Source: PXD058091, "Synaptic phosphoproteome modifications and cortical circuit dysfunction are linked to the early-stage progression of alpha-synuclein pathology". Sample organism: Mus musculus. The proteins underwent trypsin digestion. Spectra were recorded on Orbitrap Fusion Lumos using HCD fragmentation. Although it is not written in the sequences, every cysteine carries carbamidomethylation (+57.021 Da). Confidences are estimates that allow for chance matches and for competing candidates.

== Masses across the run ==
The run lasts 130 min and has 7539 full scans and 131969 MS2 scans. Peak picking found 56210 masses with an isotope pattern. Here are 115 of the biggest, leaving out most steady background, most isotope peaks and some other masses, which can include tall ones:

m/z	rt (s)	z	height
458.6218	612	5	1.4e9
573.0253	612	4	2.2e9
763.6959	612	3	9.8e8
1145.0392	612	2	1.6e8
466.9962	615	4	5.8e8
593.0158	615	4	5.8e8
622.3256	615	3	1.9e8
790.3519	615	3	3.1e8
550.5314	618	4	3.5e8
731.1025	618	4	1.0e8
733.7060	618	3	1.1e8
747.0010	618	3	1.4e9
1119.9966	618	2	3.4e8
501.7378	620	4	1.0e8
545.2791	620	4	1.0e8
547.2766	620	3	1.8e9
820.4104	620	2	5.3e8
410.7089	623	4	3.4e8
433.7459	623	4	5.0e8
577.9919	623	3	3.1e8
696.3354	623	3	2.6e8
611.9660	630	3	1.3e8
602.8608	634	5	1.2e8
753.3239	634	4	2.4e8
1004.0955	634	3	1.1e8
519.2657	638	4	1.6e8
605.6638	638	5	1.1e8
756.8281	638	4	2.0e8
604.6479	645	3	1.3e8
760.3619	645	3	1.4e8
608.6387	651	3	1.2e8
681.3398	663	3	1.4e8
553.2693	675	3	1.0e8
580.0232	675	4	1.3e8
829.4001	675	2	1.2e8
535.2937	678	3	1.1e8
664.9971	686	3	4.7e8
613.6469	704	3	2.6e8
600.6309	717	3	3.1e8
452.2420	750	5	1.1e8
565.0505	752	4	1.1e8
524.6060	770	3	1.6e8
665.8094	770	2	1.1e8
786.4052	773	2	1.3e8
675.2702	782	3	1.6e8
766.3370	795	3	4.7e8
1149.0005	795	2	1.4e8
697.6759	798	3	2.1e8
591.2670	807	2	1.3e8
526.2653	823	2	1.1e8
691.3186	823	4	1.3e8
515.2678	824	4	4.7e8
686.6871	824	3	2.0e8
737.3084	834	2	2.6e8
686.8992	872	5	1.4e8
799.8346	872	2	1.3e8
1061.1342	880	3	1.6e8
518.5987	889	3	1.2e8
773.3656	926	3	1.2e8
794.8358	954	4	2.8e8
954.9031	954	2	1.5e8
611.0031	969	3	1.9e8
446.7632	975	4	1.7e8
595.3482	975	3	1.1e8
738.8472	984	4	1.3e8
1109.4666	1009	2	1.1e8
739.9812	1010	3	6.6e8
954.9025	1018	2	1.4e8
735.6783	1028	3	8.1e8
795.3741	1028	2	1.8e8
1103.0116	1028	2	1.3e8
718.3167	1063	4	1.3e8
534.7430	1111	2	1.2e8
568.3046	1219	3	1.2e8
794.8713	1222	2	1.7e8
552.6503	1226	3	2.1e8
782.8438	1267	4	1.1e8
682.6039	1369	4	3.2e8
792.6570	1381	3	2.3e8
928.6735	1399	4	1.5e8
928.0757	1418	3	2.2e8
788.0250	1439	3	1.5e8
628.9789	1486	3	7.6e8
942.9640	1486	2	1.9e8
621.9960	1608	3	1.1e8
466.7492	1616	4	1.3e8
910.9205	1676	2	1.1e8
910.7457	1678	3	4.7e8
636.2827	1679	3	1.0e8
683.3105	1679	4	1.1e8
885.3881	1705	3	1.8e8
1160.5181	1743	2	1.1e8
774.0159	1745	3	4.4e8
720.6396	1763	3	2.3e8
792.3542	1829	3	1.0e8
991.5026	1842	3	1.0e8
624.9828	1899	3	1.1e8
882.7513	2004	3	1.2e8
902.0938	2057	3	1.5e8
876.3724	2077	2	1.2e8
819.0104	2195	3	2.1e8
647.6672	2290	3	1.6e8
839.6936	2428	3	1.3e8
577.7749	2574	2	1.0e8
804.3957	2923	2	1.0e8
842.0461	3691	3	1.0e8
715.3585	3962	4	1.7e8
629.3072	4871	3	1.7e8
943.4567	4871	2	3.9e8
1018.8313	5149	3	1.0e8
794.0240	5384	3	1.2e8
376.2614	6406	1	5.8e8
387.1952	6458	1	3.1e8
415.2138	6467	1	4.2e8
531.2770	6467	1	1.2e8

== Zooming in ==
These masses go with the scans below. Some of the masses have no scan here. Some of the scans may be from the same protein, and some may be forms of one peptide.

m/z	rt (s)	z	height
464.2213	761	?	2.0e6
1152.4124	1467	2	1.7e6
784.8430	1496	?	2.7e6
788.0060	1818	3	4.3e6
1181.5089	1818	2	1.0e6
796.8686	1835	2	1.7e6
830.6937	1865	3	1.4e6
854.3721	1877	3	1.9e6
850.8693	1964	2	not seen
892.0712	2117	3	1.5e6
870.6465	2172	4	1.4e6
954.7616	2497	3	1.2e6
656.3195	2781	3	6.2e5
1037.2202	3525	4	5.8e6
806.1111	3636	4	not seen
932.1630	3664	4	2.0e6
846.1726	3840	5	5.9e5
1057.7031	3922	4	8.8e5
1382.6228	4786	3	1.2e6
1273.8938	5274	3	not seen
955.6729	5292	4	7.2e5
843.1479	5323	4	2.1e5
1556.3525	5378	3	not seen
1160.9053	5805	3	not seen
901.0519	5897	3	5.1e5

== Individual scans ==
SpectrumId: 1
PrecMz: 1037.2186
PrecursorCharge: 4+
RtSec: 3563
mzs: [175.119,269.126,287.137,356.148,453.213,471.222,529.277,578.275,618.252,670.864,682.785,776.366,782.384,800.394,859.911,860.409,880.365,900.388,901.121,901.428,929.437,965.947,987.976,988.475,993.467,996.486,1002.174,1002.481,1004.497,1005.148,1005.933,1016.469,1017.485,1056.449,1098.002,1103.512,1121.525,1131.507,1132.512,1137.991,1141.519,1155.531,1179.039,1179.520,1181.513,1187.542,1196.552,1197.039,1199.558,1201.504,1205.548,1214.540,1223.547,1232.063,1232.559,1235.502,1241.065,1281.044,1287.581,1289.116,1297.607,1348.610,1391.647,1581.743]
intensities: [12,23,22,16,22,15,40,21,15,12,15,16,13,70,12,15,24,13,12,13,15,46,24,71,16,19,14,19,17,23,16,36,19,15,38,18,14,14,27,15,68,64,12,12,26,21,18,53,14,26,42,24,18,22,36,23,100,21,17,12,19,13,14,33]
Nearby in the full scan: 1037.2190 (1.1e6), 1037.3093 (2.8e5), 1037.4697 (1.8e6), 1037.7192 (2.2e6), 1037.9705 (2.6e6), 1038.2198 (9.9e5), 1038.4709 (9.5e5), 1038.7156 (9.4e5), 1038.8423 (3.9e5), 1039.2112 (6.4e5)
Ranked matches:
#1 ASQPSPPAQEAGY[Phospho]STLAQSYTPDHPSELPEEPSSPQER (medium)
#2 ASQPSPPAQEAGYS[Phospho]TLAQSYTPDHPSELPEEPSSPQER (very low)
Labelled peaks for the leading candidate: y(1) = 175.119; b(3)-H2O = 269.126; b(3) = 287.137; int(PEE) = 356.148; b(5)-H2O = 453.213; b(5) = 471.222; y(4) = 529.277; y(10)(2+) = 578.275; y(7)-H2O = 782.384; y(7) = 800.394; y(15)(2+) = 859.911; y(15)(2+) M+1 = 860.409; y(8) = 929.437; y(17)(2+) = 965.947; b(10) = 993.467; y(18)(2+) = 1016.469; y(19)(2+) = 1098.002; b(12)-H2O = 1103.512; b(12) = 1121.525; y(20)-H2O(2+) = 1132.512; y(20)(2+) = 1141.519; y(10) = 1155.531; y(21)-H2O(2+) = 1196.552; y(21)-NH3(2+) = 1197.039; y(21)(2+) = 1205.548; y(22)-H2O(2+) = 1232.063; y(22)-NH3(2+) = 1232.559; y(22)(2+) = 1241.065; y(23)(2+) = 1297.607; y(25)(2+) = 1391.647; y(14) = 1581.743

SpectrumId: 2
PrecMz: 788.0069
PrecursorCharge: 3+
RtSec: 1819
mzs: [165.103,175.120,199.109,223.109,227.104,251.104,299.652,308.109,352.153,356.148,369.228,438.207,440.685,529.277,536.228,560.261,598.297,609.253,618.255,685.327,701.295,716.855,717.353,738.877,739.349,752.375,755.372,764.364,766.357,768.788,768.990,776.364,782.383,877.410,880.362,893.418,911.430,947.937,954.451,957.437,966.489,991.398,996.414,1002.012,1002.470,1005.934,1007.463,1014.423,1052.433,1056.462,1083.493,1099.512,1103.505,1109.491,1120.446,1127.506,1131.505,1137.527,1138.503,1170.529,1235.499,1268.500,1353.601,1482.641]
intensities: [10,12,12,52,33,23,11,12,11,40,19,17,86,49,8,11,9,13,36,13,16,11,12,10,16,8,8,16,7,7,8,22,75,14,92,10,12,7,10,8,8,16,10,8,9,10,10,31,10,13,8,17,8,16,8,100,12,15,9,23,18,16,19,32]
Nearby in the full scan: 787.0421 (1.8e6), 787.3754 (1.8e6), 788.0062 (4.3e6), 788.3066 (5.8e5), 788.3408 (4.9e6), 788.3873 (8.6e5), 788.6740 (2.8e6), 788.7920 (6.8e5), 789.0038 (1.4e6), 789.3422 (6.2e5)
Ranked matches:
#1 SYTPDHPSELPEEPSS[Phospho]PQER (high)
Labelled peaks: y(1) = 175.120; int(TP) = 199.109; a(2) = 223.109; int(PE) = 227.104; b(2) = 251.104; y(5)-H3PO4(2+) = 299.652; b(3) = 352.153; int(PEE) = 356.148; y(7)(2+) = 440.685; y(4) = 529.277; y(5)-H3PO4 = 598.297; y(10)-H2O(2+) = 609.253; y(10)(2+) = 618.255; y(6)-H3PO4 = 685.327; b(6) = 701.295; y(7)-H3PO4 = 782.383; y(7) = 880.362; y(8)-H3PO4 = 911.430; y(8)-H2O = 991.398; b(9)-H2O = 996.414; y(17)(2+) = 1005.934; y(18)-H3PO4(2+) = 1007.463; b(9) = 1014.423; y(18)(2+) = 1056.462; a(10) = 1099.512; b(10)-H2O = 1109.491; y(9)-H2O = 1120.446; b(10) = 1127.506; y(10)-H3PO4 = 1137.527; y(10) = 1235.499; b(12) = 1353.601; b(13) = 1482.641

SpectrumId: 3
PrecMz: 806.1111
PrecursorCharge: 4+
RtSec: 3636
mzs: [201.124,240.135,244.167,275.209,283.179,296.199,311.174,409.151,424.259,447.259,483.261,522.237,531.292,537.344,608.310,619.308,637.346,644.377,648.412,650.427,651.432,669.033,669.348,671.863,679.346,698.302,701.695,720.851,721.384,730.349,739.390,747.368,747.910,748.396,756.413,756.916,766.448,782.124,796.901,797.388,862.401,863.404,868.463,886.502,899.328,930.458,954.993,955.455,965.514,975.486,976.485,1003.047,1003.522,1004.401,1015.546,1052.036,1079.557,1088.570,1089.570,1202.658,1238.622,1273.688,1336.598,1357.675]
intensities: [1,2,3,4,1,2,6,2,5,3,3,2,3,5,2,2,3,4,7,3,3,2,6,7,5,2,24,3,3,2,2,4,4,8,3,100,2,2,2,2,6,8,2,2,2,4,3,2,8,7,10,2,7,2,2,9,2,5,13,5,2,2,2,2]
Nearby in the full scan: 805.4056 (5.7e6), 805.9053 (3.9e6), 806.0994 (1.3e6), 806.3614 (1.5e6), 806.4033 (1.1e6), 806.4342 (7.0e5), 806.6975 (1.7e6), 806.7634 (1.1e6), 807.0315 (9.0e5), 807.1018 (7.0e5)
Ranked matches:
#1 S[Phospho]VVNS[Phospho]PHHSTQSDTCPLAQEEILEINR (very low)
#2 SVVNS[Phospho]PHHSTQS[Phospho]DTCPLAQEEILEINR (very low)
#3 S[Phospho]VVNSPHHSTQS[Phospho]DTCPLAQEEILEINR (very low)
#4 S[Phospho]VVNSPHHS[Phospho]TQSDTCPLAQEEILEINR (very low)
Labelled peaks for the leading candidate: y(4) = 531.292; y(5) = 644.377; y(7) = 886.502; b(15)(2+) = 899.328; b(17)(2+) = 1004.401; y(8) = 1015.546

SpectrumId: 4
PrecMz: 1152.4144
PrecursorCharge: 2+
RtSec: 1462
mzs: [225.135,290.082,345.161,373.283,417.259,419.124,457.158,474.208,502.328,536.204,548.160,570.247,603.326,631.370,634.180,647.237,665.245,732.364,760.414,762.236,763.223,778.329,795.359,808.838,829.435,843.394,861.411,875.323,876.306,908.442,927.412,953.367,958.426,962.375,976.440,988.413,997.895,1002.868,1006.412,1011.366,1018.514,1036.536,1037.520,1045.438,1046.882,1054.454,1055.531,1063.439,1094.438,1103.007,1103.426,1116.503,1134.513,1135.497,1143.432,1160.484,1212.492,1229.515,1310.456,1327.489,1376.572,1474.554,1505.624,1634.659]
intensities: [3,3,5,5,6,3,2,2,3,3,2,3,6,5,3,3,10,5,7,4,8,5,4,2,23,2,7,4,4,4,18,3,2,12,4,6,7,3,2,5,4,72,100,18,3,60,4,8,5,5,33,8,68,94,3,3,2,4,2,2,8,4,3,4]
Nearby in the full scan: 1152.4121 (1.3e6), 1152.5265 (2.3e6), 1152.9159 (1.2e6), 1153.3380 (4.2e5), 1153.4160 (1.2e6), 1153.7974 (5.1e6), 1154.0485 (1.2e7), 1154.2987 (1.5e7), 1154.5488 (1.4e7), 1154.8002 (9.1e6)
Ranked matches:
#1 IACEEEFS[Phospho]DS[Phospho]DEEGEGGRK (fairly high)
Labelled peaks: b(3) = 345.161; y(4) = 417.259; b(4) = 474.208; y(6) = 603.326; y(7) = 732.364; y(8)-H2O = 843.394; y(8) = 861.411; y(9)-H2O = 958.426; y(9) = 976.440; y(17)-H3PO4(2+) = 1011.366; y(18)-H3PO4(2+) = 1046.882; precursor-H3PO4(2+) = 1103.426; y(10) = 1143.432; y(11)-H3PO4 = 1160.484; y(12)-H3PO4 = 1327.489; y(13)-H3PO4 = 1474.554

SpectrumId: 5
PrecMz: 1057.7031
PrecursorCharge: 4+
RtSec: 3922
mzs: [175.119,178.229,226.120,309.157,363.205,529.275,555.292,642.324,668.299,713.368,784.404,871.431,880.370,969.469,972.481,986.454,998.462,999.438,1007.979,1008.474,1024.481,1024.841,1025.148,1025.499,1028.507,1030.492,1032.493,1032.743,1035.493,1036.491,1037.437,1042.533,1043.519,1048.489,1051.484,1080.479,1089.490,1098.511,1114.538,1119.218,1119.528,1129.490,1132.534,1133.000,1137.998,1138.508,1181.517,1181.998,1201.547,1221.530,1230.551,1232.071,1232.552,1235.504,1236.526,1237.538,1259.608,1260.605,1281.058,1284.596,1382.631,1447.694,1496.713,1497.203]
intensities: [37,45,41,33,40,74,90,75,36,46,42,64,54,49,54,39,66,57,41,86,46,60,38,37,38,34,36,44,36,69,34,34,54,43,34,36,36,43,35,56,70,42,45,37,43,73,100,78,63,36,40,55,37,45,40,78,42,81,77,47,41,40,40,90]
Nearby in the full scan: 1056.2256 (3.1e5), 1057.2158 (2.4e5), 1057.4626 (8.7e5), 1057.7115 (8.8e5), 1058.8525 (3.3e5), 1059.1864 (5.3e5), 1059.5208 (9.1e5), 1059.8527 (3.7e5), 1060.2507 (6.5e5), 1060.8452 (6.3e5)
Ranked matches:
#1 ASQPS[Phospho]PPAQEAGYSTLAQSYTPDHPSELPEEPSS[Phospho]PQER selected as M+2 (very low)
#2 ASQPS[Phospho]PPAQEAGYSTLAQSYTPDHPSELPEEPS[Phospho]SPQER selected as M+2 (very low)
#3 ASQPSPPAQEAGYS[Phospho]TLAQSYTPDHPSELPEEPSS[Phospho]PQER selected as M+2 (very low)
Labelled peaks for the leading candidate: y(1) = 175.119; y(4) = 529.275; y(7) = 880.370; y(19)-NH3(2+) = 1129.490; y(20)-H3PO4(2+) = 1132.534; y(19)(2+) = 1137.998; y(19)(2+) M+1 = 1138.508; y(20)(2+) = 1181.517; y(22)-H3PO4(2+) = 1232.071; y(10) = 1235.504; y(21)-H2O(2+) = 1236.526; y(22)(2+) = 1281.058; y(25)-H3PO4(2+) = 1382.631

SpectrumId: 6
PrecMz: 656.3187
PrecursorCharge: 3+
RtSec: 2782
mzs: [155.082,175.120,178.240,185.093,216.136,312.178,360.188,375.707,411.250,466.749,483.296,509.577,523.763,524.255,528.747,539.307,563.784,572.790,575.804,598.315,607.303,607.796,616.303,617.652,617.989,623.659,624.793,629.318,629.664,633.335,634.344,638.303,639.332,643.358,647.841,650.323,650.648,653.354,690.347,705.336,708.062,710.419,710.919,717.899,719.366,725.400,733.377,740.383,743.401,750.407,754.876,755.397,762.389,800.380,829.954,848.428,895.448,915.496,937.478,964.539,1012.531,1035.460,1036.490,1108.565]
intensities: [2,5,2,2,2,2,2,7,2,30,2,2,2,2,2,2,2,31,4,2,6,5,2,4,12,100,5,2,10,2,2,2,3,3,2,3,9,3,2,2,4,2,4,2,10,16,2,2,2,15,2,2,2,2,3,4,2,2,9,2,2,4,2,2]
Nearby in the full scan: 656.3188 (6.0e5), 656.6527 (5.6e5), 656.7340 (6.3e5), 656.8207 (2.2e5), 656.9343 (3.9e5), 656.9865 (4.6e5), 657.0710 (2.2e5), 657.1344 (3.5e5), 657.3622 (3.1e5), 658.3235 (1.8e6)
Ranked matches:
#1 RLALSDS[Phospho]PDGRPGGFWR (fairly high)
#2 RLALS[Phospho]DSPDGRPGGFWR (very low)
Labelled peaks for the leading candidate: int(PG) = 155.082; y(1) = 175.120; y(6)(2+) = 360.188; y(8)(2+) = 466.749; y(10)-H2O(2+) = 563.784; y(10)(2+) = 572.790; b(11)-H3PO4(2+) = 575.804; y(11)-H3PO4(2+) = 607.303; precursor-H3PO4(3+) = 623.659; b(11)(2+) = 624.793; precursor-NH3(3+) = 650.648; y(6) = 719.366; b(7)-H3PO4 = 725.400; b(9)-H3PO4 = 937.478; b(9) = 1035.460

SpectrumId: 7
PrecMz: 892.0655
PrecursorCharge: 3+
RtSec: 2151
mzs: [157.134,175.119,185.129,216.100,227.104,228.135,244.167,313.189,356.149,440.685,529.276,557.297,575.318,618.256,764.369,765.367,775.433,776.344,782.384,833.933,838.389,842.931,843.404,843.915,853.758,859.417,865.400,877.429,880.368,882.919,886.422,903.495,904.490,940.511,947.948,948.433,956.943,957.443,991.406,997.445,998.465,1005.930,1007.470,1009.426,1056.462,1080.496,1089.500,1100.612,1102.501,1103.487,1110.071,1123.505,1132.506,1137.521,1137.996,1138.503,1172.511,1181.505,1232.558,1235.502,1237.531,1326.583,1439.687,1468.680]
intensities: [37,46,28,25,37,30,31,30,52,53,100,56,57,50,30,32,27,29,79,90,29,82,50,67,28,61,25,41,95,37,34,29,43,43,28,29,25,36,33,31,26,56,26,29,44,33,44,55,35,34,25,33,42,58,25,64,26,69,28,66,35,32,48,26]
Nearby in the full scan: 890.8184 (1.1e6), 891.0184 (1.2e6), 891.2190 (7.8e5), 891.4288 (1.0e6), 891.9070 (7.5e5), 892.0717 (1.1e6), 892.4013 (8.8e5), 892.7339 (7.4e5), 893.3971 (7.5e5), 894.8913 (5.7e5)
Relative to scan 2, this peptide measures about 312.18 Da heavier. The peaks in common include scan 2's y(1), y(4), y(7), y(7)(2+), y(10), y(10)(2+), y(17)(2+) and y(18)(2+). Shifted by that mass: scan 2's b(10) to 1439.687 (b(13) here).
Ranked matches:
#1 LAQSYTPDHPSELPEEPSS[Phospho]PQER (medium)
#2 LAQSYTPDHPSELPEEPS[Phospho]SPQER (very low)
Labelled peaks for the leading candidate: a(2) = 157.134; y(1) = 175.119; b(2) = 185.129; int(QS) = 216.100; int(PE) = 227.104; b(3) = 313.189; int(PEE) = 356.149; y(7)(2+) = 440.685; y(4) = 529.276; y(10)(2+) = 618.256; y(7)-H3PO4 = 782.384; precursor-H3PO4(3+) = 859.417; y(7) = 880.368; y(17)-H3PO4(2+) = 956.943; y(17)-H3PO4(2+) M+1 = 957.443; y(8)-H2O = 991.406; y(17)(2+) = 1005.930; y(18)-H3PO4(2+) = 1007.470; y(18)(2+) = 1056.462; y(20)-H3PO4(2+) = 1132.506; y(10)-H3PO4 = 1137.521; y(19)(2+) = 1137.996; y(19)(2+) M+1 = 1138.503; y(20)-H2O(2+) = 1172.511; y(20)(2+) = 1181.505; y(10) = 1235.502; b(13) = 1439.687

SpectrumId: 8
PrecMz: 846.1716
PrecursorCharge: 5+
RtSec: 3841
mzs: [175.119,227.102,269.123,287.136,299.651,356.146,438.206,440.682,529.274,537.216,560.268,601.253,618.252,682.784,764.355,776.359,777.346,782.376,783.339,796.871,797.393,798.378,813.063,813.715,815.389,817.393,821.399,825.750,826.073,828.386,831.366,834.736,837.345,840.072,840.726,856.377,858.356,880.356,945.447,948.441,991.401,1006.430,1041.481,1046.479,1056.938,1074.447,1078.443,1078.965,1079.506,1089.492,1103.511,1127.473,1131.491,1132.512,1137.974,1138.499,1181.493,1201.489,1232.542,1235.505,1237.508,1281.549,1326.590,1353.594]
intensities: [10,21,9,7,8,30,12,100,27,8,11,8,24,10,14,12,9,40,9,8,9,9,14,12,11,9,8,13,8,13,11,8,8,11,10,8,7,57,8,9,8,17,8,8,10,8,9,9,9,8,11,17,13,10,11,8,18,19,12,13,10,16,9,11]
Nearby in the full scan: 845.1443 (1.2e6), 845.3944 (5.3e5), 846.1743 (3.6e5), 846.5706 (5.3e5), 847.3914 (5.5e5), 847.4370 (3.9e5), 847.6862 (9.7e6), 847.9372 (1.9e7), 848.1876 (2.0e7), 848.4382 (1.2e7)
Ranked matches:
#1 ASQPS[Phospho]PPAQEAGYSTLAQSYTPDHPSELPEEPSS[Phospho]PQER selected as M+1 (medium)
#2 ASQPS[Phospho]PPAQEAGYSTLAQ[Deamidated]SYTPDHPSELPEEPSS[Phospho]PQER (very low)
#3 ASQPS[Phospho]PPAQEAGYSTLAQSYTPDHPSELPEEPS[Phospho]SPQER selected as M+1 (very low)
Labelled peaks for the leading candidate: y(1) = 175.119; int(PE) = 227.102; b(3)-H2O = 269.123; b(3) = 287.136; y(5)-H3PO4(2+) = 299.651; int(PEE) = 356.146; y(7)(2+) = 440.682; y(4) = 529.274; y(10)(2+) = 618.252; y(7)-H3PO4 = 782.376; y(14)(2+) = 831.366; y(7) = 880.356; y(8)-H2O = 991.401; b(11)-H3PO4 = 1046.479; b(12)-H3PO4 = 1103.511; y(20)-H3PO4(2+) = 1132.512; y(19)(2+) = 1137.974; y(20)(2+) = 1181.493; b(12) = 1201.489; y(10) = 1235.505; y(34)(3+) = 1281.549; b(14)-H3PO4 = 1353.594

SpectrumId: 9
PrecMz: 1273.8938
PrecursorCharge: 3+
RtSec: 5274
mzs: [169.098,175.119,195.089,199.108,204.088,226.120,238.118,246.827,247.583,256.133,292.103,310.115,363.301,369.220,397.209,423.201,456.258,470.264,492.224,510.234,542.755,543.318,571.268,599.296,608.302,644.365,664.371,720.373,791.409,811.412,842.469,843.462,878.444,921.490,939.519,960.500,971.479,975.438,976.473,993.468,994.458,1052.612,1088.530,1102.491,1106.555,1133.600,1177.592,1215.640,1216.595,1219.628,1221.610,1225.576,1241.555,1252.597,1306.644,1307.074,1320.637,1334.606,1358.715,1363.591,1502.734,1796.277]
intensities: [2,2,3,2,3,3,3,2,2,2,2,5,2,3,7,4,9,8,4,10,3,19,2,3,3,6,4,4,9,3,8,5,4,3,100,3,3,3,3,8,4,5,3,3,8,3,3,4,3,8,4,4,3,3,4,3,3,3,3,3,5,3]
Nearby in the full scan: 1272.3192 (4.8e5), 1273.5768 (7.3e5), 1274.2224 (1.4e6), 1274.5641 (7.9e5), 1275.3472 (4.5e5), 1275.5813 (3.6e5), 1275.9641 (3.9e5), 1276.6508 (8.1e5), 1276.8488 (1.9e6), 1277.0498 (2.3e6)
Ranked matches:
#1 GHDLSPLASDILTNTS[Phospho]GS[Phospho]M[Oxidation]DEGDDYLPPTTPAVEK (very low)
#2 GHDLSPLASDILTNT[Phospho]SGS[Phospho]M[Oxidation]DEGDDYLPPTTPAVEK (very low)
#3 GHDLSPLASDILT[Phospho]NTSGS[Phospho]M[Oxidation]DEGDDYLPPTTPAVEK (very low)
#4 GHDLSPLASDILT[Phospho]NTS[Phospho]GSM[Oxidation]DEGDDYLPPTTPAVEK (very low)
Labelled peaks for the leading candidate: int(PA) = 169.098; b(2) = 195.089; int(PT) = 199.108; b(3)-H2O = 292.103; b(3) = 310.115; int(PPTT) = 397.209; b(4) = 423.201; y(9)(2+) = 470.264; b(5)-H2O = 492.224; b(5) = 510.234; y(5) = 543.318; y(6) = 644.365; b(7) = 720.373; b(8) = 791.409; y(8) = 842.469; b(9) = 878.444; y(9) = 939.519; b(10) = 993.468; y(10) = 1052.612; b(11) = 1106.555; b(12) = 1219.628; y(14) = 1502.734

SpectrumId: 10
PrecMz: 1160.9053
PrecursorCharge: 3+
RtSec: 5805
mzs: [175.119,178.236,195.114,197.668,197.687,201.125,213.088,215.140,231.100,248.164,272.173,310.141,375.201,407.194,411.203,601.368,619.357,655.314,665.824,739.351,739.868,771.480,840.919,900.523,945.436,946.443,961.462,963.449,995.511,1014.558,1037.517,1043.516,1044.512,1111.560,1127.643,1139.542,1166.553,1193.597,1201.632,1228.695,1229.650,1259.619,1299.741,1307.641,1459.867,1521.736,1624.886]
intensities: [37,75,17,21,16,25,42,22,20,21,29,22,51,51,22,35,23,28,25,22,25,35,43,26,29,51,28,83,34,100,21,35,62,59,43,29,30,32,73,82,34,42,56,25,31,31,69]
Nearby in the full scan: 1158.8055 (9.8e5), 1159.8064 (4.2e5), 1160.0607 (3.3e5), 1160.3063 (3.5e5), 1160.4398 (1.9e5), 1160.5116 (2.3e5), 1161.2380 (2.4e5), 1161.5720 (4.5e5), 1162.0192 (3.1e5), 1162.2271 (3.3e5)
Ranked matches:
#1 SLEQYDQVPDGVS[Phospho]GTSLPDLATLNEGILLAER (low)
#2 SLEQYDQVPDGVSGTS[Phospho]LPDLATLNEGILLAER (low)
#3 SLEQYDQVPDGVSGT[Phospho]SLPDLATLNEGILLAER (very low)
Labelled peaks for the leading candidate: y(1) = 175.119; b(2) = 201.125; y(3) = 375.201; y(5) = 601.368; y(7) = 771.480; y(8) = 900.523; b(8)-H2O = 945.436; b(8) = 963.449; y(9) = 1014.558; y(10) = 1127.643; y(11) = 1228.695; y(24)(2+) = 1259.619; y(12) = 1299.741; y(15) = 1624.886

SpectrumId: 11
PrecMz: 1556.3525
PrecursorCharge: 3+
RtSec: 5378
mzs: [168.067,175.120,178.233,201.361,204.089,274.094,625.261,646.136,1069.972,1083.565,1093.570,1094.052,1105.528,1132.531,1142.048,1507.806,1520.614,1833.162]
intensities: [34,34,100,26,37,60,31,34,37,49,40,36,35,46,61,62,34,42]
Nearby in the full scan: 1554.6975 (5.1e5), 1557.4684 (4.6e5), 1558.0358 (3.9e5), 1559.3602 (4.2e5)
Ranked matches: unidentified

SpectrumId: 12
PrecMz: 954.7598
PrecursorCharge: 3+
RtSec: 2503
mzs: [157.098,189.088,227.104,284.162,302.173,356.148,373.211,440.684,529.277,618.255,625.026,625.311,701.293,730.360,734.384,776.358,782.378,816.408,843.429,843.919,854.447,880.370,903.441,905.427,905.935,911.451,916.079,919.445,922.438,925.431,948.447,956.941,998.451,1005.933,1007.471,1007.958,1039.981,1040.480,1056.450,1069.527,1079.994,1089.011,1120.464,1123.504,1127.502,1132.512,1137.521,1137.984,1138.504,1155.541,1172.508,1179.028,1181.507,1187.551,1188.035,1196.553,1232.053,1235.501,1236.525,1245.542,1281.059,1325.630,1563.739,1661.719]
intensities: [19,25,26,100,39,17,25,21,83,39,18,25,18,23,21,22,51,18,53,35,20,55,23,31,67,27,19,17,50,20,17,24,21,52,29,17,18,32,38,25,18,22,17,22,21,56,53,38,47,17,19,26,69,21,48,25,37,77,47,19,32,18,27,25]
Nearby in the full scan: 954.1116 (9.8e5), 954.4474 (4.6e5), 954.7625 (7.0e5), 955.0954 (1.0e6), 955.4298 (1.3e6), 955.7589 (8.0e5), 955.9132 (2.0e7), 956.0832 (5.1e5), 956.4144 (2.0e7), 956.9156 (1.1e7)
Against scan 2, the neutral mass is about 500.26 Da heavier. Shared peaks include that scan's y(4), y(7), y(7)(2+), y(10), y(10)(2+), y(17)(2+) and y(18)(2+).
Ranked matches:
#1 STLAQSYTPDHPSELPEEPSS[Phospho]PQER (medium)
#2 STLAQSYTPDHPSELPEEPS[Phospho]SPQER (very low)
Labelled peaks for the leading candidate: b(2) = 189.088; int(PE) = 227.104; b(3)-H2O = 284.162; b(3) = 302.173; int(PEE) = 356.148; b(4) = 373.211; y(7)(2+) = 440.684; y(4) = 529.277; y(10)(2+) = 618.255; y(7)-H3PO4 = 782.378; y(7) = 880.370; y(17)-H3PO4(2+) = 956.941; y(17)(2+) = 1005.933; y(18)-H3PO4(2+) = 1007.471; b(19)(2+) = 1040.480; y(18)(2+) = 1056.450; y(19)-H3PO4(2+) = 1089.011; y(20)-H3PO4(2+) = 1132.512; y(10)-H3PO4 = 1137.521; y(19)(2+) = 1137.984; y(20)-H2O(2+) = 1172.508; y(20)(2+) = 1181.507; y(21)-H3PO4(2+) = 1196.553; y(22)-H3PO4(2+) = 1232.053; y(10) = 1235.501; y(21)-H2O(2+) = 1236.525; y(21)(2+) = 1245.542; y(22)(2+) = 1281.059; y(14)-H3PO4 = 1563.739; y(14) = 1661.719

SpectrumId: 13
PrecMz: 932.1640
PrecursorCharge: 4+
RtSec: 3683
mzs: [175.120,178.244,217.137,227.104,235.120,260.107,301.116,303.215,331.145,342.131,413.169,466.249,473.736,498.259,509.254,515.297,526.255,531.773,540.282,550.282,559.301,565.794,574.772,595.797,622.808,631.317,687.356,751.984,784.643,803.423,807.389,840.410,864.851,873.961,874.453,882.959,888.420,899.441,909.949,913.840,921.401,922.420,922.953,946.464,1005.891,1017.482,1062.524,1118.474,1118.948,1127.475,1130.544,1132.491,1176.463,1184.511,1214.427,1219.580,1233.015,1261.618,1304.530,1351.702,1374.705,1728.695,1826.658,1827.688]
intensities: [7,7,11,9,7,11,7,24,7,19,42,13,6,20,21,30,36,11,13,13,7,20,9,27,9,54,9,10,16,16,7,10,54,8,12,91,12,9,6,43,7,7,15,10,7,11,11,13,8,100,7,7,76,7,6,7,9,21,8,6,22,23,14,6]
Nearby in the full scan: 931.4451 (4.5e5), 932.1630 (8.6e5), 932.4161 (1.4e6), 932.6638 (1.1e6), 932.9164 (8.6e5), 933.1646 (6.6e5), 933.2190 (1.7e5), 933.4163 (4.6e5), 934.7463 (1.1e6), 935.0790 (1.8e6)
Ranked matches:
#1 MLPHAPGVQMQAIPEDAIPEES[Phospho]GDEDEEDPDKR (high)
Labelled peaks: y(1) = 175.120; a(2) = 217.137; int(PE) = 227.104; int(PH) = 235.120; int(QM) = 260.107; y(2) = 303.215; int(MQA) = 331.145; int(PED) = 342.131; int(PEDA) = 413.169; b(9)(2+) = 466.249; y(4)-NH3 = 498.259; y(4) = 515.297; int(PEDAI) = 526.255; b(10)(2+) = 531.773; b(5) = 550.282; int(PHAPGV) = 559.301; b(11)(2+) = 595.797; b(12)-NH3(2+) = 622.808; b(12)(2+) = 631.317; y(20)(3+) = 784.643; b(8) = 803.423; y(15)-H3PO4(2+) = 864.851; y(7) = 888.420; y(15)(2+) = 913.840; y(16)-H3PO4(2+) = 921.401; y(17)(2+) = 1005.891; b(10) = 1062.524; y(19)-H2O(2+) = 1118.948; y(20)-H3PO4(2+) = 1127.475; y(9) = 1132.491; y(20)(2+) = 1176.463; b(32)(3+) = 1184.511; y(21)(2+) = 1233.015; b(12) = 1261.618; y(11) = 1304.530; b(13) = 1374.705; y(15)-H3PO4 = 1728.695; y(15) = 1826.658

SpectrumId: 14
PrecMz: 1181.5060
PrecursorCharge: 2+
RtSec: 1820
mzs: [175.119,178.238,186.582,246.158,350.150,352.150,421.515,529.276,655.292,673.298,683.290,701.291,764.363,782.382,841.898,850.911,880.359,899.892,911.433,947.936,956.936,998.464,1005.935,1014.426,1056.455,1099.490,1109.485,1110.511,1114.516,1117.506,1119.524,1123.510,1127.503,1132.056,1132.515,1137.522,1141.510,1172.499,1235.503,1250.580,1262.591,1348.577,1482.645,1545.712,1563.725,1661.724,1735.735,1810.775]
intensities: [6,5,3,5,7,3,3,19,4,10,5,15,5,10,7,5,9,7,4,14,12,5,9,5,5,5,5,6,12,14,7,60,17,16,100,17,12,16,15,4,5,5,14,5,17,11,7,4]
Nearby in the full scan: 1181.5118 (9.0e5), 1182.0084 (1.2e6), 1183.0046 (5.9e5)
The same neutral mass as scan 2, at another charge and at about the same time. Shared peaks include scan 2's b(10), b(13), y(1), y(4), y(7), y(10), y(17)(2+) and y(18)(2+).
Ranked matches:
#1 SYTPDHPSELPEEPSS[Phospho]PQER (fairly high)
#2 SYTPDHPSELPEEPS[Phospho]SPQER (very low)
Labelled peaks for the leading candidate: y(1) = 175.119; int(PDH) = 350.150; b(3) = 352.150; y(4) = 529.276; a(6) = 673.298; b(6)-H2O = 683.290; b(6) = 701.291; y(7)-H3PO4 = 782.382; y(15)-H3PO4(2+) = 850.911; y(7) = 880.359; y(15)(2+) = 899.892; y(8)-H3PO4 = 911.433; y(17)-H3PO4(2+) = 956.936; y(17)(2+) = 1005.935; b(9) = 1014.426; y(18)(2+) = 1056.455; b(10)-H2O = 1109.485; b(10) = 1127.503; precursor-H3PO4(2+) = 1132.515; y(10)-H3PO4 = 1137.522; precursor-H2O(2+) = 1172.499; y(10) = 1235.503; y(11) = 1348.577; b(13) = 1482.645; y(14)-H3PO4 = 1563.725; y(14) = 1661.724; b(16)-H3PO4 = 1735.735

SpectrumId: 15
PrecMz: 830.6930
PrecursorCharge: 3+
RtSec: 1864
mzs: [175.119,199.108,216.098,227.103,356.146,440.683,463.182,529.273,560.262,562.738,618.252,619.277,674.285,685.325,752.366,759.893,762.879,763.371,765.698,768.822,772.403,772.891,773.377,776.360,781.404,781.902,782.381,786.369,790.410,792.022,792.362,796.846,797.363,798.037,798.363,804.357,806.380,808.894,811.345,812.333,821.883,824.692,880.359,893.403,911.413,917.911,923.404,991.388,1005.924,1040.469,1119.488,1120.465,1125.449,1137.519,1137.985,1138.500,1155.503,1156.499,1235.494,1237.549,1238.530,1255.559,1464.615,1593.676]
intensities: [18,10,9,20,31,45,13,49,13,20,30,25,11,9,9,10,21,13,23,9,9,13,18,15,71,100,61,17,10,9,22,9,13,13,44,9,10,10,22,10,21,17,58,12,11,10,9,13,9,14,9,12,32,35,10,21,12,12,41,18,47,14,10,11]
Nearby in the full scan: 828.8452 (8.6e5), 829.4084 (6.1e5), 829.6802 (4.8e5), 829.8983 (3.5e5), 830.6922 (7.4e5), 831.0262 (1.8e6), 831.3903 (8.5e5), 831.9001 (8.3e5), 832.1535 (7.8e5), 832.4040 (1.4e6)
Relative to scan 2, this peptide measures about 128.06 Da heavier. Recurring here: that scan's y(1), y(4), y(7), y(7)(2+), y(10), y(10)(2+) and y(17)(2+). Moved by the same mass: that scan's b(10) to 1255.559 (b(11) here).
Ranked matches:
#1 QSYTPDHPSELPEEPSS[Phospho]PQER (medium)
#2 QSYTPDHPSELPEEPS[Phospho]SPQER (very low)
Labelled peaks for the leading candidate: y(1) = 175.119; int(TP) = 199.108; b(2) = 216.098; int(PE) = 227.103; int(PEE) = 356.146; y(7)(2+) = 440.683; b(4)-NH3 = 463.182; y(4) = 529.273; b(10)-H2O(2+) = 562.738; y(10)(2+) = 618.252; b(11)-H2O(2+) = 619.277; b(6)-H2O = 674.285; y(6)-H3PO4 = 685.325; y(7)-H3PO4 = 782.381; b(14)-H2O(2+) = 796.846; b(7)-H2O = 811.345; precursor-H2O(3+) = 824.692; y(7) = 880.359; y(8)-H2O = 991.388; y(17)(2+) = 1005.924; y(9)-H3PO4 = 1040.469; b(10)-NH3 = 1125.449; y(10)-H3PO4 = 1137.519; y(19)(2+) = 1137.985; y(10) = 1235.494; b(11)-H2O = 1237.549; b(11)-NH3 = 1238.530; b(11) = 1255.559; b(14)-NH3 = 1593.676

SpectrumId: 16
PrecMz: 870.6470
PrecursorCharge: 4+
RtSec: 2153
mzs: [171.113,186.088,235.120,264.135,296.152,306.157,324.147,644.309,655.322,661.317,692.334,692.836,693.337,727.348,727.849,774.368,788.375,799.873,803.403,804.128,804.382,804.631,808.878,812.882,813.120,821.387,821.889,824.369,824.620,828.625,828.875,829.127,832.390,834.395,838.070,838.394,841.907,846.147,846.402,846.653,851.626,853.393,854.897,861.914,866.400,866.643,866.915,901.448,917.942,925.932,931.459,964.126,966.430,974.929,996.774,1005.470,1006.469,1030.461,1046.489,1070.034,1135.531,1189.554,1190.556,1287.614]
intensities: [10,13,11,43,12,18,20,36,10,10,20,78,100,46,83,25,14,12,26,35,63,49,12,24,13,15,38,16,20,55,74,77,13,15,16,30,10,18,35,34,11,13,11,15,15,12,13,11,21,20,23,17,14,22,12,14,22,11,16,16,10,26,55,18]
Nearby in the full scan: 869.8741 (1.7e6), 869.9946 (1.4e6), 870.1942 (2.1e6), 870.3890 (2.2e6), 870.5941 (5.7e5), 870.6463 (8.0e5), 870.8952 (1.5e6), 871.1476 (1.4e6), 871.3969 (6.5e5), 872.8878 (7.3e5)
Ranked matches:
#1 APHWTSASLTEAAAHPHS[Phospho]PEM[Oxidation]KDQGGAGEGLSR (fairly high)
Labelled peaks: b(3) = 306.157; y(13)(2+) = 661.317; y(15)(2+) = 774.368; y(9) = 803.403; y(16)-H3PO4(2+) = 808.878; y(31)(4+) = 828.625; y(31)(4+) M+1 = 828.875; y(31)(4+) M+2 = 829.127; b(8) = 838.394; precursor-H3PO4(4+) = 846.147; precursor-H3PO4(4+) M+1 = 846.402; precursor-H3PO4(4+) M+2 = 846.653; precursor-NH3(4+) = 866.400; precursor-NH3(4+) M+1 = 866.643; b(18)-H3PO4(2+) = 917.942; y(18)-H3PO4(2+) = 925.932; y(10) = 931.459; y(18)(2+) = 974.929; y(29)(3+) = 996.774; y(11) = 1046.489

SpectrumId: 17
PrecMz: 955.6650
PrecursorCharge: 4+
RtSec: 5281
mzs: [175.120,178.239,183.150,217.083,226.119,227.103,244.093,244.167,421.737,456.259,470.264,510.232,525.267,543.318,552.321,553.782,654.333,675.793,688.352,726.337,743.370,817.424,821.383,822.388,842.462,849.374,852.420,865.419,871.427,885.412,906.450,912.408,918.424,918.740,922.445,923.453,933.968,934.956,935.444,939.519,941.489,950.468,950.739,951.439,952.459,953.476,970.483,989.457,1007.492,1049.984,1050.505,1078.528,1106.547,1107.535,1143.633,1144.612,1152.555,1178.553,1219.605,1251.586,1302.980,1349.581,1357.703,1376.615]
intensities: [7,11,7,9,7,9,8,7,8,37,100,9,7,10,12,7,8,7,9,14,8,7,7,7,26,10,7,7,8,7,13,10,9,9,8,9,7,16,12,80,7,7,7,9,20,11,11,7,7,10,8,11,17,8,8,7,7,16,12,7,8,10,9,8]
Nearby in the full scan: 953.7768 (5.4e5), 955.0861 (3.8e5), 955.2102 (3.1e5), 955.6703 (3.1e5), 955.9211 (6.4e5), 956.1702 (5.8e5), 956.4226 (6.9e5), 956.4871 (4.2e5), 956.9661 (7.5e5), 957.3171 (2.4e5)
Ranked matches:
#1 GHDLSPLASDILTNTS[Phospho]GS[Phospho]M[Oxidation]DEGDDYLPPTTPAVEK (very low)
#2 GHDLSPLASDILT[Phospho]NTS[Phospho]GSM[Oxidation]DEGDDYLPPTTPAVEK (very low)
#3 GHDLSPLASDILT[Phospho]NTSGS[Phospho]M[Oxidation]DEGDDYLPPTTPAVEK (very low)
#4 GHDLSPLASDILTNT[Phospho]S[Phospho]GSM[Oxidation]DEGDDYLPPTTPAVEK (very low)
Labelled peaks for the leading candidate: y(8)(2+) = 421.737; y(9)(2+) = 470.264; b(5) = 510.232; y(5) = 543.318; b(11)(2+) = 553.782; y(14)-NH3(2+) = 743.370; y(8) = 842.462; y(9) = 939.519; b(11) = 1106.547; b(24)(2+) = 1302.980

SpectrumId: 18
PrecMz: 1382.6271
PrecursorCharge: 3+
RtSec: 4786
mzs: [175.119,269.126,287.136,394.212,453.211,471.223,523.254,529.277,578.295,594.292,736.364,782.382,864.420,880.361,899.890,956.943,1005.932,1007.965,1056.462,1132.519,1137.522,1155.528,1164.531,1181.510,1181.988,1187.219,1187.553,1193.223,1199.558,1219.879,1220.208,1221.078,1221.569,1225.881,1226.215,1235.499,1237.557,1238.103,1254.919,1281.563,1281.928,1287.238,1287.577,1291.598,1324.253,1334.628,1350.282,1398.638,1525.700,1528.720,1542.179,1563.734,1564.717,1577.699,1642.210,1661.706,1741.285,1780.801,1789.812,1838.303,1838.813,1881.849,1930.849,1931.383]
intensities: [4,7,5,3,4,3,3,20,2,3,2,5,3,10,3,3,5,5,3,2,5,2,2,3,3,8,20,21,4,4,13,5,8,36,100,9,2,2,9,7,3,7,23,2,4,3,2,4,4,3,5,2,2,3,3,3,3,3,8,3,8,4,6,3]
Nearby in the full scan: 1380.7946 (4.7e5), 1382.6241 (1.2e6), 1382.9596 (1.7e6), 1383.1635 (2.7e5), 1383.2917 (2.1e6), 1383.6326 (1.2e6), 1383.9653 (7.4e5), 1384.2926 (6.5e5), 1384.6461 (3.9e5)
Against scan 2, this peptide measures about 1783.86 Da heavier. The peaks in common include scan 2's y(1), y(4), y(7), y(10), y(17)(2+) and y(18)(2+).
Ranked matches:
#1 ASQPSPPAQEAGYSTLAQSYTPDHPSELPEEPSS[Phospho]PQER (medium)
#2 ASQPSPPAQEAGYSTLAQSYTPDHPSELPEEPS[Phospho]SPQER (very low)
Labelled peaks for the leading candidate: y(1) = 175.119; b(3)-H2O = 269.126; b(3) = 287.136; int(PPAQ) = 394.212; b(5)-H2O = 453.211; b(5) = 471.223; int(PPAQE) = 523.254; y(4) = 529.277; int(PSPPAQ) = 578.295; int(PPAQEA) = 594.292; b(8) = 736.364; y(7)-H3PO4 = 782.382; b(9) = 864.420; y(7) = 880.361; y(15)(2+) = 899.890; y(17)-H3PO4(2+) = 956.943; y(17)(2+) = 1005.932; y(18)(2+) = 1056.462; y(20)-H3PO4(2+) = 1132.519; y(10)-H3PO4 = 1137.522; y(20)(2+) = 1181.510; y(10) = 1235.499; y(35)(3+) = 1287.238; y(35)(3+) M+1 = 1287.577; b(25)(2+) = 1291.598; y(14)-H3PO4 = 1563.734; y(14) = 1661.706; y(31)(2+) = 1741.285; y(32)-H2O(2+) = 1780.801; y(32)(2+) = 1789.812; y(33)(2+) = 1838.303; y(33)(2+) M+1 = 1838.813; y(34)(2+) = 1881.849

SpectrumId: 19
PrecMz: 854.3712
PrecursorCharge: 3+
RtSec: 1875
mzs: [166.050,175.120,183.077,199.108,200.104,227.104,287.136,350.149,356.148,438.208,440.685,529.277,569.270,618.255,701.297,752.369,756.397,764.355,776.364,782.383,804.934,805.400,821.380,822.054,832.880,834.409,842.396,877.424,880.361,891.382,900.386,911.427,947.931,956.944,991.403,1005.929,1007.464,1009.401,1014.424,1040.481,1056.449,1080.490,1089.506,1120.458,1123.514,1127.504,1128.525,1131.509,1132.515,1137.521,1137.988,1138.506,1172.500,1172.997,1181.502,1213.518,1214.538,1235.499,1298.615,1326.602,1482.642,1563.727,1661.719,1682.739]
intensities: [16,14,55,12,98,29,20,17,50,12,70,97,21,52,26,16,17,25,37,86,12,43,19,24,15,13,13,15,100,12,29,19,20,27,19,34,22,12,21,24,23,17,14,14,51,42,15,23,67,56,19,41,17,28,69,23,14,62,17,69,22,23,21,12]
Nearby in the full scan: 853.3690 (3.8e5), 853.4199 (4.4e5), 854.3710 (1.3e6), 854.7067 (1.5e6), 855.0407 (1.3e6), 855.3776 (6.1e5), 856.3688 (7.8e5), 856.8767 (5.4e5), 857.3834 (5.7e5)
Relative to scan 2, this peptide measures about 199.09 Da heavier. Shared peaks include scan 2's y(1), y(4), y(7), y(7)(2+), y(10), y(10)(2+), y(17)(2+) and y(18)(2+). Moved by the same mass: that scan's b(6) to 900.386 (b(8) here), b(9) to 1213.518 (b(11) here), b(10) to 1326.602 (b(12) here).
Ranked matches:
#1 AQSYTPDHPSELPEEPSS[Phospho]PQER (fairly high)
#2 AQSYTPDHPSELPEEPS[Phospho]SPQER (very low)
Labelled peaks for the leading candidate: y(1) = 175.120; b(2)-NH3 = 183.077; int(TP) = 199.108; b(2) = 200.104; int(PE) = 227.104; b(3) = 287.136; int(PDH) = 350.149; int(PEE) = 356.148; y(7)(2+) = 440.685; y(4) = 529.277; y(10)-H3PO4(2+) = 569.270; y(10)(2+) = 618.255; y(7)-H3PO4 = 782.383; y(7) = 880.361; y(15)-NH3(2+) = 891.382; b(8) = 900.386; y(8)-H3PO4 = 911.427; y(17)-H3PO4(2+) = 956.944; y(8)-H2O = 991.403; y(17)(2+) = 1005.929; y(18)-H3PO4(2+) = 1007.464; y(8) = 1009.401; y(18)(2+) = 1056.449; b(20)-H3PO4(2+) = 1080.490; b(20)-H2O(2+) = 1120.458; y(20)-H3PO4(2+) = 1132.515; y(10)-H3PO4 = 1137.521; y(19)(2+) = 1137.988; y(20)-H2O(2+) = 1172.500; y(20)-NH3(2+) = 1172.997; y(20)(2+) = 1181.502; b(11) = 1213.518; y(10) = 1235.499; a(12) = 1298.615; b(12) = 1326.602; y(14)-H3PO4 = 1563.727; y(14) = 1661.719

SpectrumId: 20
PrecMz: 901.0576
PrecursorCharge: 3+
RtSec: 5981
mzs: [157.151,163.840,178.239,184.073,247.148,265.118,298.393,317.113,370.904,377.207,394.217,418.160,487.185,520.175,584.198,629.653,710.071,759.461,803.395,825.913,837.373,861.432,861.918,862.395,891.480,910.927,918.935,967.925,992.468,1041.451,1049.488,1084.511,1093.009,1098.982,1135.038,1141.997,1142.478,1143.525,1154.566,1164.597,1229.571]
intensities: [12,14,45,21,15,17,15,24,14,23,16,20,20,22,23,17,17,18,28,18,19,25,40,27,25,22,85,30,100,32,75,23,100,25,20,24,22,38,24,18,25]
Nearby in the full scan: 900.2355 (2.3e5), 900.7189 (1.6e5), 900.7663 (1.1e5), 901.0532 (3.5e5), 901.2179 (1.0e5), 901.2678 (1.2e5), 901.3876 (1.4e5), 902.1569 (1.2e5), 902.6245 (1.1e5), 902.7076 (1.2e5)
Ranked matches:
#1 GSGDTSNFDDYEEEEIRVS[Phospho]ITEK selected as M+1 (fairly high)
Labelled peaks: b(3)-H2O = 184.073; b(4) = 317.113; y(3) = 377.207; b(5) = 418.160; b(6)-H2O = 487.185; y(14)-H3PO4(2+) = 861.432; y(15)-H3PO4(2+) = 918.935; y(15)(2+) = 967.925; y(16)-H3PO4(2+) = 992.468; y(16)(2+) = 1041.451; y(17)-H3PO4(2+) = 1049.488; y(18)-H3PO4(2+) = 1093.009; y(18)(2+) = 1141.997; y(19)-H3PO4(2+) = 1143.525; y(21)-H3PO4(2+) = 1229.571

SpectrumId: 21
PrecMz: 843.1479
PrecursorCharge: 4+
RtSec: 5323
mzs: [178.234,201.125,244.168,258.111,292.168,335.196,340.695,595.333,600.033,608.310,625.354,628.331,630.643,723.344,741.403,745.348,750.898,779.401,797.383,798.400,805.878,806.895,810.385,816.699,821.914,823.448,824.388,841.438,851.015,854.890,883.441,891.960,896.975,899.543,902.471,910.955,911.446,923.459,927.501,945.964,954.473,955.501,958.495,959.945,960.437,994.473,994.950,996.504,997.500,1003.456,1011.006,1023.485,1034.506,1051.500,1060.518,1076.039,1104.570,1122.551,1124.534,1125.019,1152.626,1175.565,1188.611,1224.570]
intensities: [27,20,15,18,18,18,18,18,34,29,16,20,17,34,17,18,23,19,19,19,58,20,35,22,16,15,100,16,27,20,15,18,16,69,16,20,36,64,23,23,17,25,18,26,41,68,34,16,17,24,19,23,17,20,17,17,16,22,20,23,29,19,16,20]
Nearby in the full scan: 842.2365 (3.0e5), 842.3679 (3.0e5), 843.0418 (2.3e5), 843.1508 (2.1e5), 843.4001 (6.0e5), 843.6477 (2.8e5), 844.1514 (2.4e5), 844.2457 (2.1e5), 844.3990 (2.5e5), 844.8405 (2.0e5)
Ranked matches:
#1 GQEHTIDELKQDS[Phospho]FPISLEQAVTDAAMTSK (medium)
#2 GQEHT[Phospho]IDELKQDSFPISLEQAVTDAAMTSK (very low)
Labelled peaks for the leading candidate: int(DAA) = 258.111; y(3) = 335.196; y(6) = 608.310; y(7) = 723.344; b(14)-H3PO4(2+) = 805.878; y(8) = 824.388; b(16)-H3PO4(2+) = 910.955; y(9) = 923.459; b(17)-H3PO4(2+) = 954.473; b(16)(2+) = 959.945; b(17)-NH3(2+) = 994.950; b(17)(2+) = 1003.456; b(18)-H3PO4(2+) = 1011.006; b(9) = 1023.485; b(18)-NH3(2+) = 1051.500; y(11) = 1122.551; b(19)(2+) = 1124.534

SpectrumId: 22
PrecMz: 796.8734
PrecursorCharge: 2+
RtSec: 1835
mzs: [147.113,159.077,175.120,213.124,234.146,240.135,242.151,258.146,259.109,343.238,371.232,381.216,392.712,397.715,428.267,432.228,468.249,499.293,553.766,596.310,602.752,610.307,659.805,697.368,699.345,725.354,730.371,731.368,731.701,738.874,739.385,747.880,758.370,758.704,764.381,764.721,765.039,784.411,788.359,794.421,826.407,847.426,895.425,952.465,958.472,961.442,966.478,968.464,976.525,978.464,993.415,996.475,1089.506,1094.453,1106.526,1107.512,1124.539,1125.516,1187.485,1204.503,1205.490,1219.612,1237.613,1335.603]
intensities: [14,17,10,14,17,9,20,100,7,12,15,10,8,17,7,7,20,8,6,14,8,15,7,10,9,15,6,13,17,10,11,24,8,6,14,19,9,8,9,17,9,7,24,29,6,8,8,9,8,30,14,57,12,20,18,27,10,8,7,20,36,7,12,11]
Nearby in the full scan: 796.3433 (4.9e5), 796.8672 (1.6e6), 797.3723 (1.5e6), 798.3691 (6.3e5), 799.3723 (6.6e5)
Ranked matches:
#1 TGVIQTS[Phospho]TEQSFSK (fairly high)
Labelled peaks: y(1) = 147.113; b(2) = 159.077; y(2) = 234.146; b(3)-H2O = 240.135; int(IQ) = 242.151; b(3) = 258.146; a(4) = 343.238; b(4) = 371.232; y(3) = 381.216; y(4) = 468.249; b(5) = 499.293; y(5) = 596.310; y(10)-H2O(2+) = 602.752; y(13)-H3PO4(2+) = 697.368; y(6) = 725.354; precursor-H3PO4(2+) = 747.880; precursor-NH3(2+) = 788.359; y(7) = 826.407; y(8)-H3PO4 = 895.425; y(8) = 993.415; y(9)-H3PO4 = 996.475; y(9) = 1094.453; y(10)-H3PO4 = 1124.539; y(10)-H2O = 1204.503; y(10)-NH3 = 1205.490; y(11)-H3PO4 = 1237.613; y(11) = 1335.603

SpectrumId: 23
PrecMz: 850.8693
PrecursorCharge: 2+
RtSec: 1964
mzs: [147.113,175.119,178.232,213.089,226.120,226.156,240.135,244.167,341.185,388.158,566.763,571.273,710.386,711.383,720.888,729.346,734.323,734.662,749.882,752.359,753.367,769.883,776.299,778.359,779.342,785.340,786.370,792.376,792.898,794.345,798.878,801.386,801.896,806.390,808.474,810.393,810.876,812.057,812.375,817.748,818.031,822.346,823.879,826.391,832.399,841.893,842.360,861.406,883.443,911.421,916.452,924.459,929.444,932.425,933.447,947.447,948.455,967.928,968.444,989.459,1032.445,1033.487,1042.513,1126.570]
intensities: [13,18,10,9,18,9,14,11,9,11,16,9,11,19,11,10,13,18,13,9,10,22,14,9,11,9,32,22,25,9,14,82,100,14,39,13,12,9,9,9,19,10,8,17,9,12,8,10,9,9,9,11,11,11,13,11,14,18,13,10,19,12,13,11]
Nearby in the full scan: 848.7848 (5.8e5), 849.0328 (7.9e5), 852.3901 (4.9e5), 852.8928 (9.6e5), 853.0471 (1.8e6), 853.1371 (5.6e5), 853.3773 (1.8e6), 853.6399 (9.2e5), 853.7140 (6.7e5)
Ranked matches: none found

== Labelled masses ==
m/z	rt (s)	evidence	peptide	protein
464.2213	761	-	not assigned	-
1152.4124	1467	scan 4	IACEEEFS[Phospho]DS[Phospho]DEEGEGGRK	Hdac1
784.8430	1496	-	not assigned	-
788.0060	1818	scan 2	SYTPDHPSELPEEPSS[Phospho]PQER	Map2
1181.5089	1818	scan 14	SYTPDHPSELPEEPSS[Phospho]PQER (site uncertain)	Map2
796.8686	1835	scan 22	TGVIQTS[Phospho]TEQSFSK	Map2
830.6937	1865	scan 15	QSYTPDHPSELPEEPSS[Phospho]PQER (site uncertain)	Map2
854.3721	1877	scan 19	AQSYTPDHPSELPEEPSS[Phospho]PQER (site uncertain)	Map2
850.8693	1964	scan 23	not assigned	-
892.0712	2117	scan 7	LAQSYTPDHPSELPEEPSS[Phospho]PQER (site uncertain)	Map2
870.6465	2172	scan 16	APHWTSASLTEAAAHPHS[Phospho]PEM[Oxidation]KDQGGAGEGLSR	Map2
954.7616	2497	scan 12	STLAQSYTPDHPSELPEEPSS[Phospho]PQER (site uncertain)	Map2
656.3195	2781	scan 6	RLALSDS[Phospho]PDGRPGGFWR (site uncertain)	Kcnc1
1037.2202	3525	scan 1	ASQPSPPAQEAGY[Phospho]STLAQSYTPDHPSELPEEPSSPQER (site uncertain)	Map2
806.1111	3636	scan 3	S[Phospho]VVNS[Phospho]PHHSTQSDTCPLAQEEILEINR (only a guess)	Kcnc1, if the peptide is right
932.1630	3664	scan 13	MLPHAPGVQMQAIPEDAIPEES[Phospho]GDEDEEDPDKR	Hdac1
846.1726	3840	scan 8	ASQPS[Phospho]PPAQEAGYSTLAQSYTPDHPSELPEEPSS[Phospho]PQER selected as M+1 (modification uncertain)	Map2
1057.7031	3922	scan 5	ASQPS[Phospho]PPAQEAGYSTLAQSYTPDHPSELPEEPSS[Phospho]PQER selected as M+2 (only a guess)	Map2, if the peptide is right
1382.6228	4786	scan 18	ASQPSPPAQEAGYSTLAQSYTPDHPSELPEEPSS[Phospho]PQER (site uncertain)	Map2
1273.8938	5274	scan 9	GHDLSPLASDILTNTS[Phospho]GS[Phospho]M[Oxidation]DEGDDYLPPTTPAVEK (only a guess)	Map2, if the peptide is right
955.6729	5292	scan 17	GHDLSPLASDILTNTS[Phospho]GS[Phospho]M[Oxidation]DEGDDYLPPTTPAVEK (only a guess)	Map2, if the peptide is right
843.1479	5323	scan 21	GQEHTIDELKQDS[Phospho]FPISLEQAVTDAAMTSK (site uncertain)	Map2
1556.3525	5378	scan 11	not assigned	-
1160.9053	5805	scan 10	SLEQYDQVPDGVS[Phospho]GTSLPDLATLNEGILLAER (site uncertain)	Eps15l1
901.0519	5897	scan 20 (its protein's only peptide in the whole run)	GSGDTSNFDDYEEEEIRVS[Phospho]ITEK selected as M+1	Prkacb (rests on one peptide)

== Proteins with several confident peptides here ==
- Scans 1, 2, 7, 8, 12, 14, 15, 16, 18, 19, 21 and 22: 9 peptides of Microtubule-associated protein 2 (Map2, P20357). These scans cover residues 11-43, 466-479, 484-513 and 622-659 of its 1828 residues. Scans 5, 9 and 17 may belong here too.
- Scans 4 and 13: 2 peptides of Histone deacetylase 1 (Hdac1, O09106). These scans cover residues 372-404 and 414-432 of its 482 residues.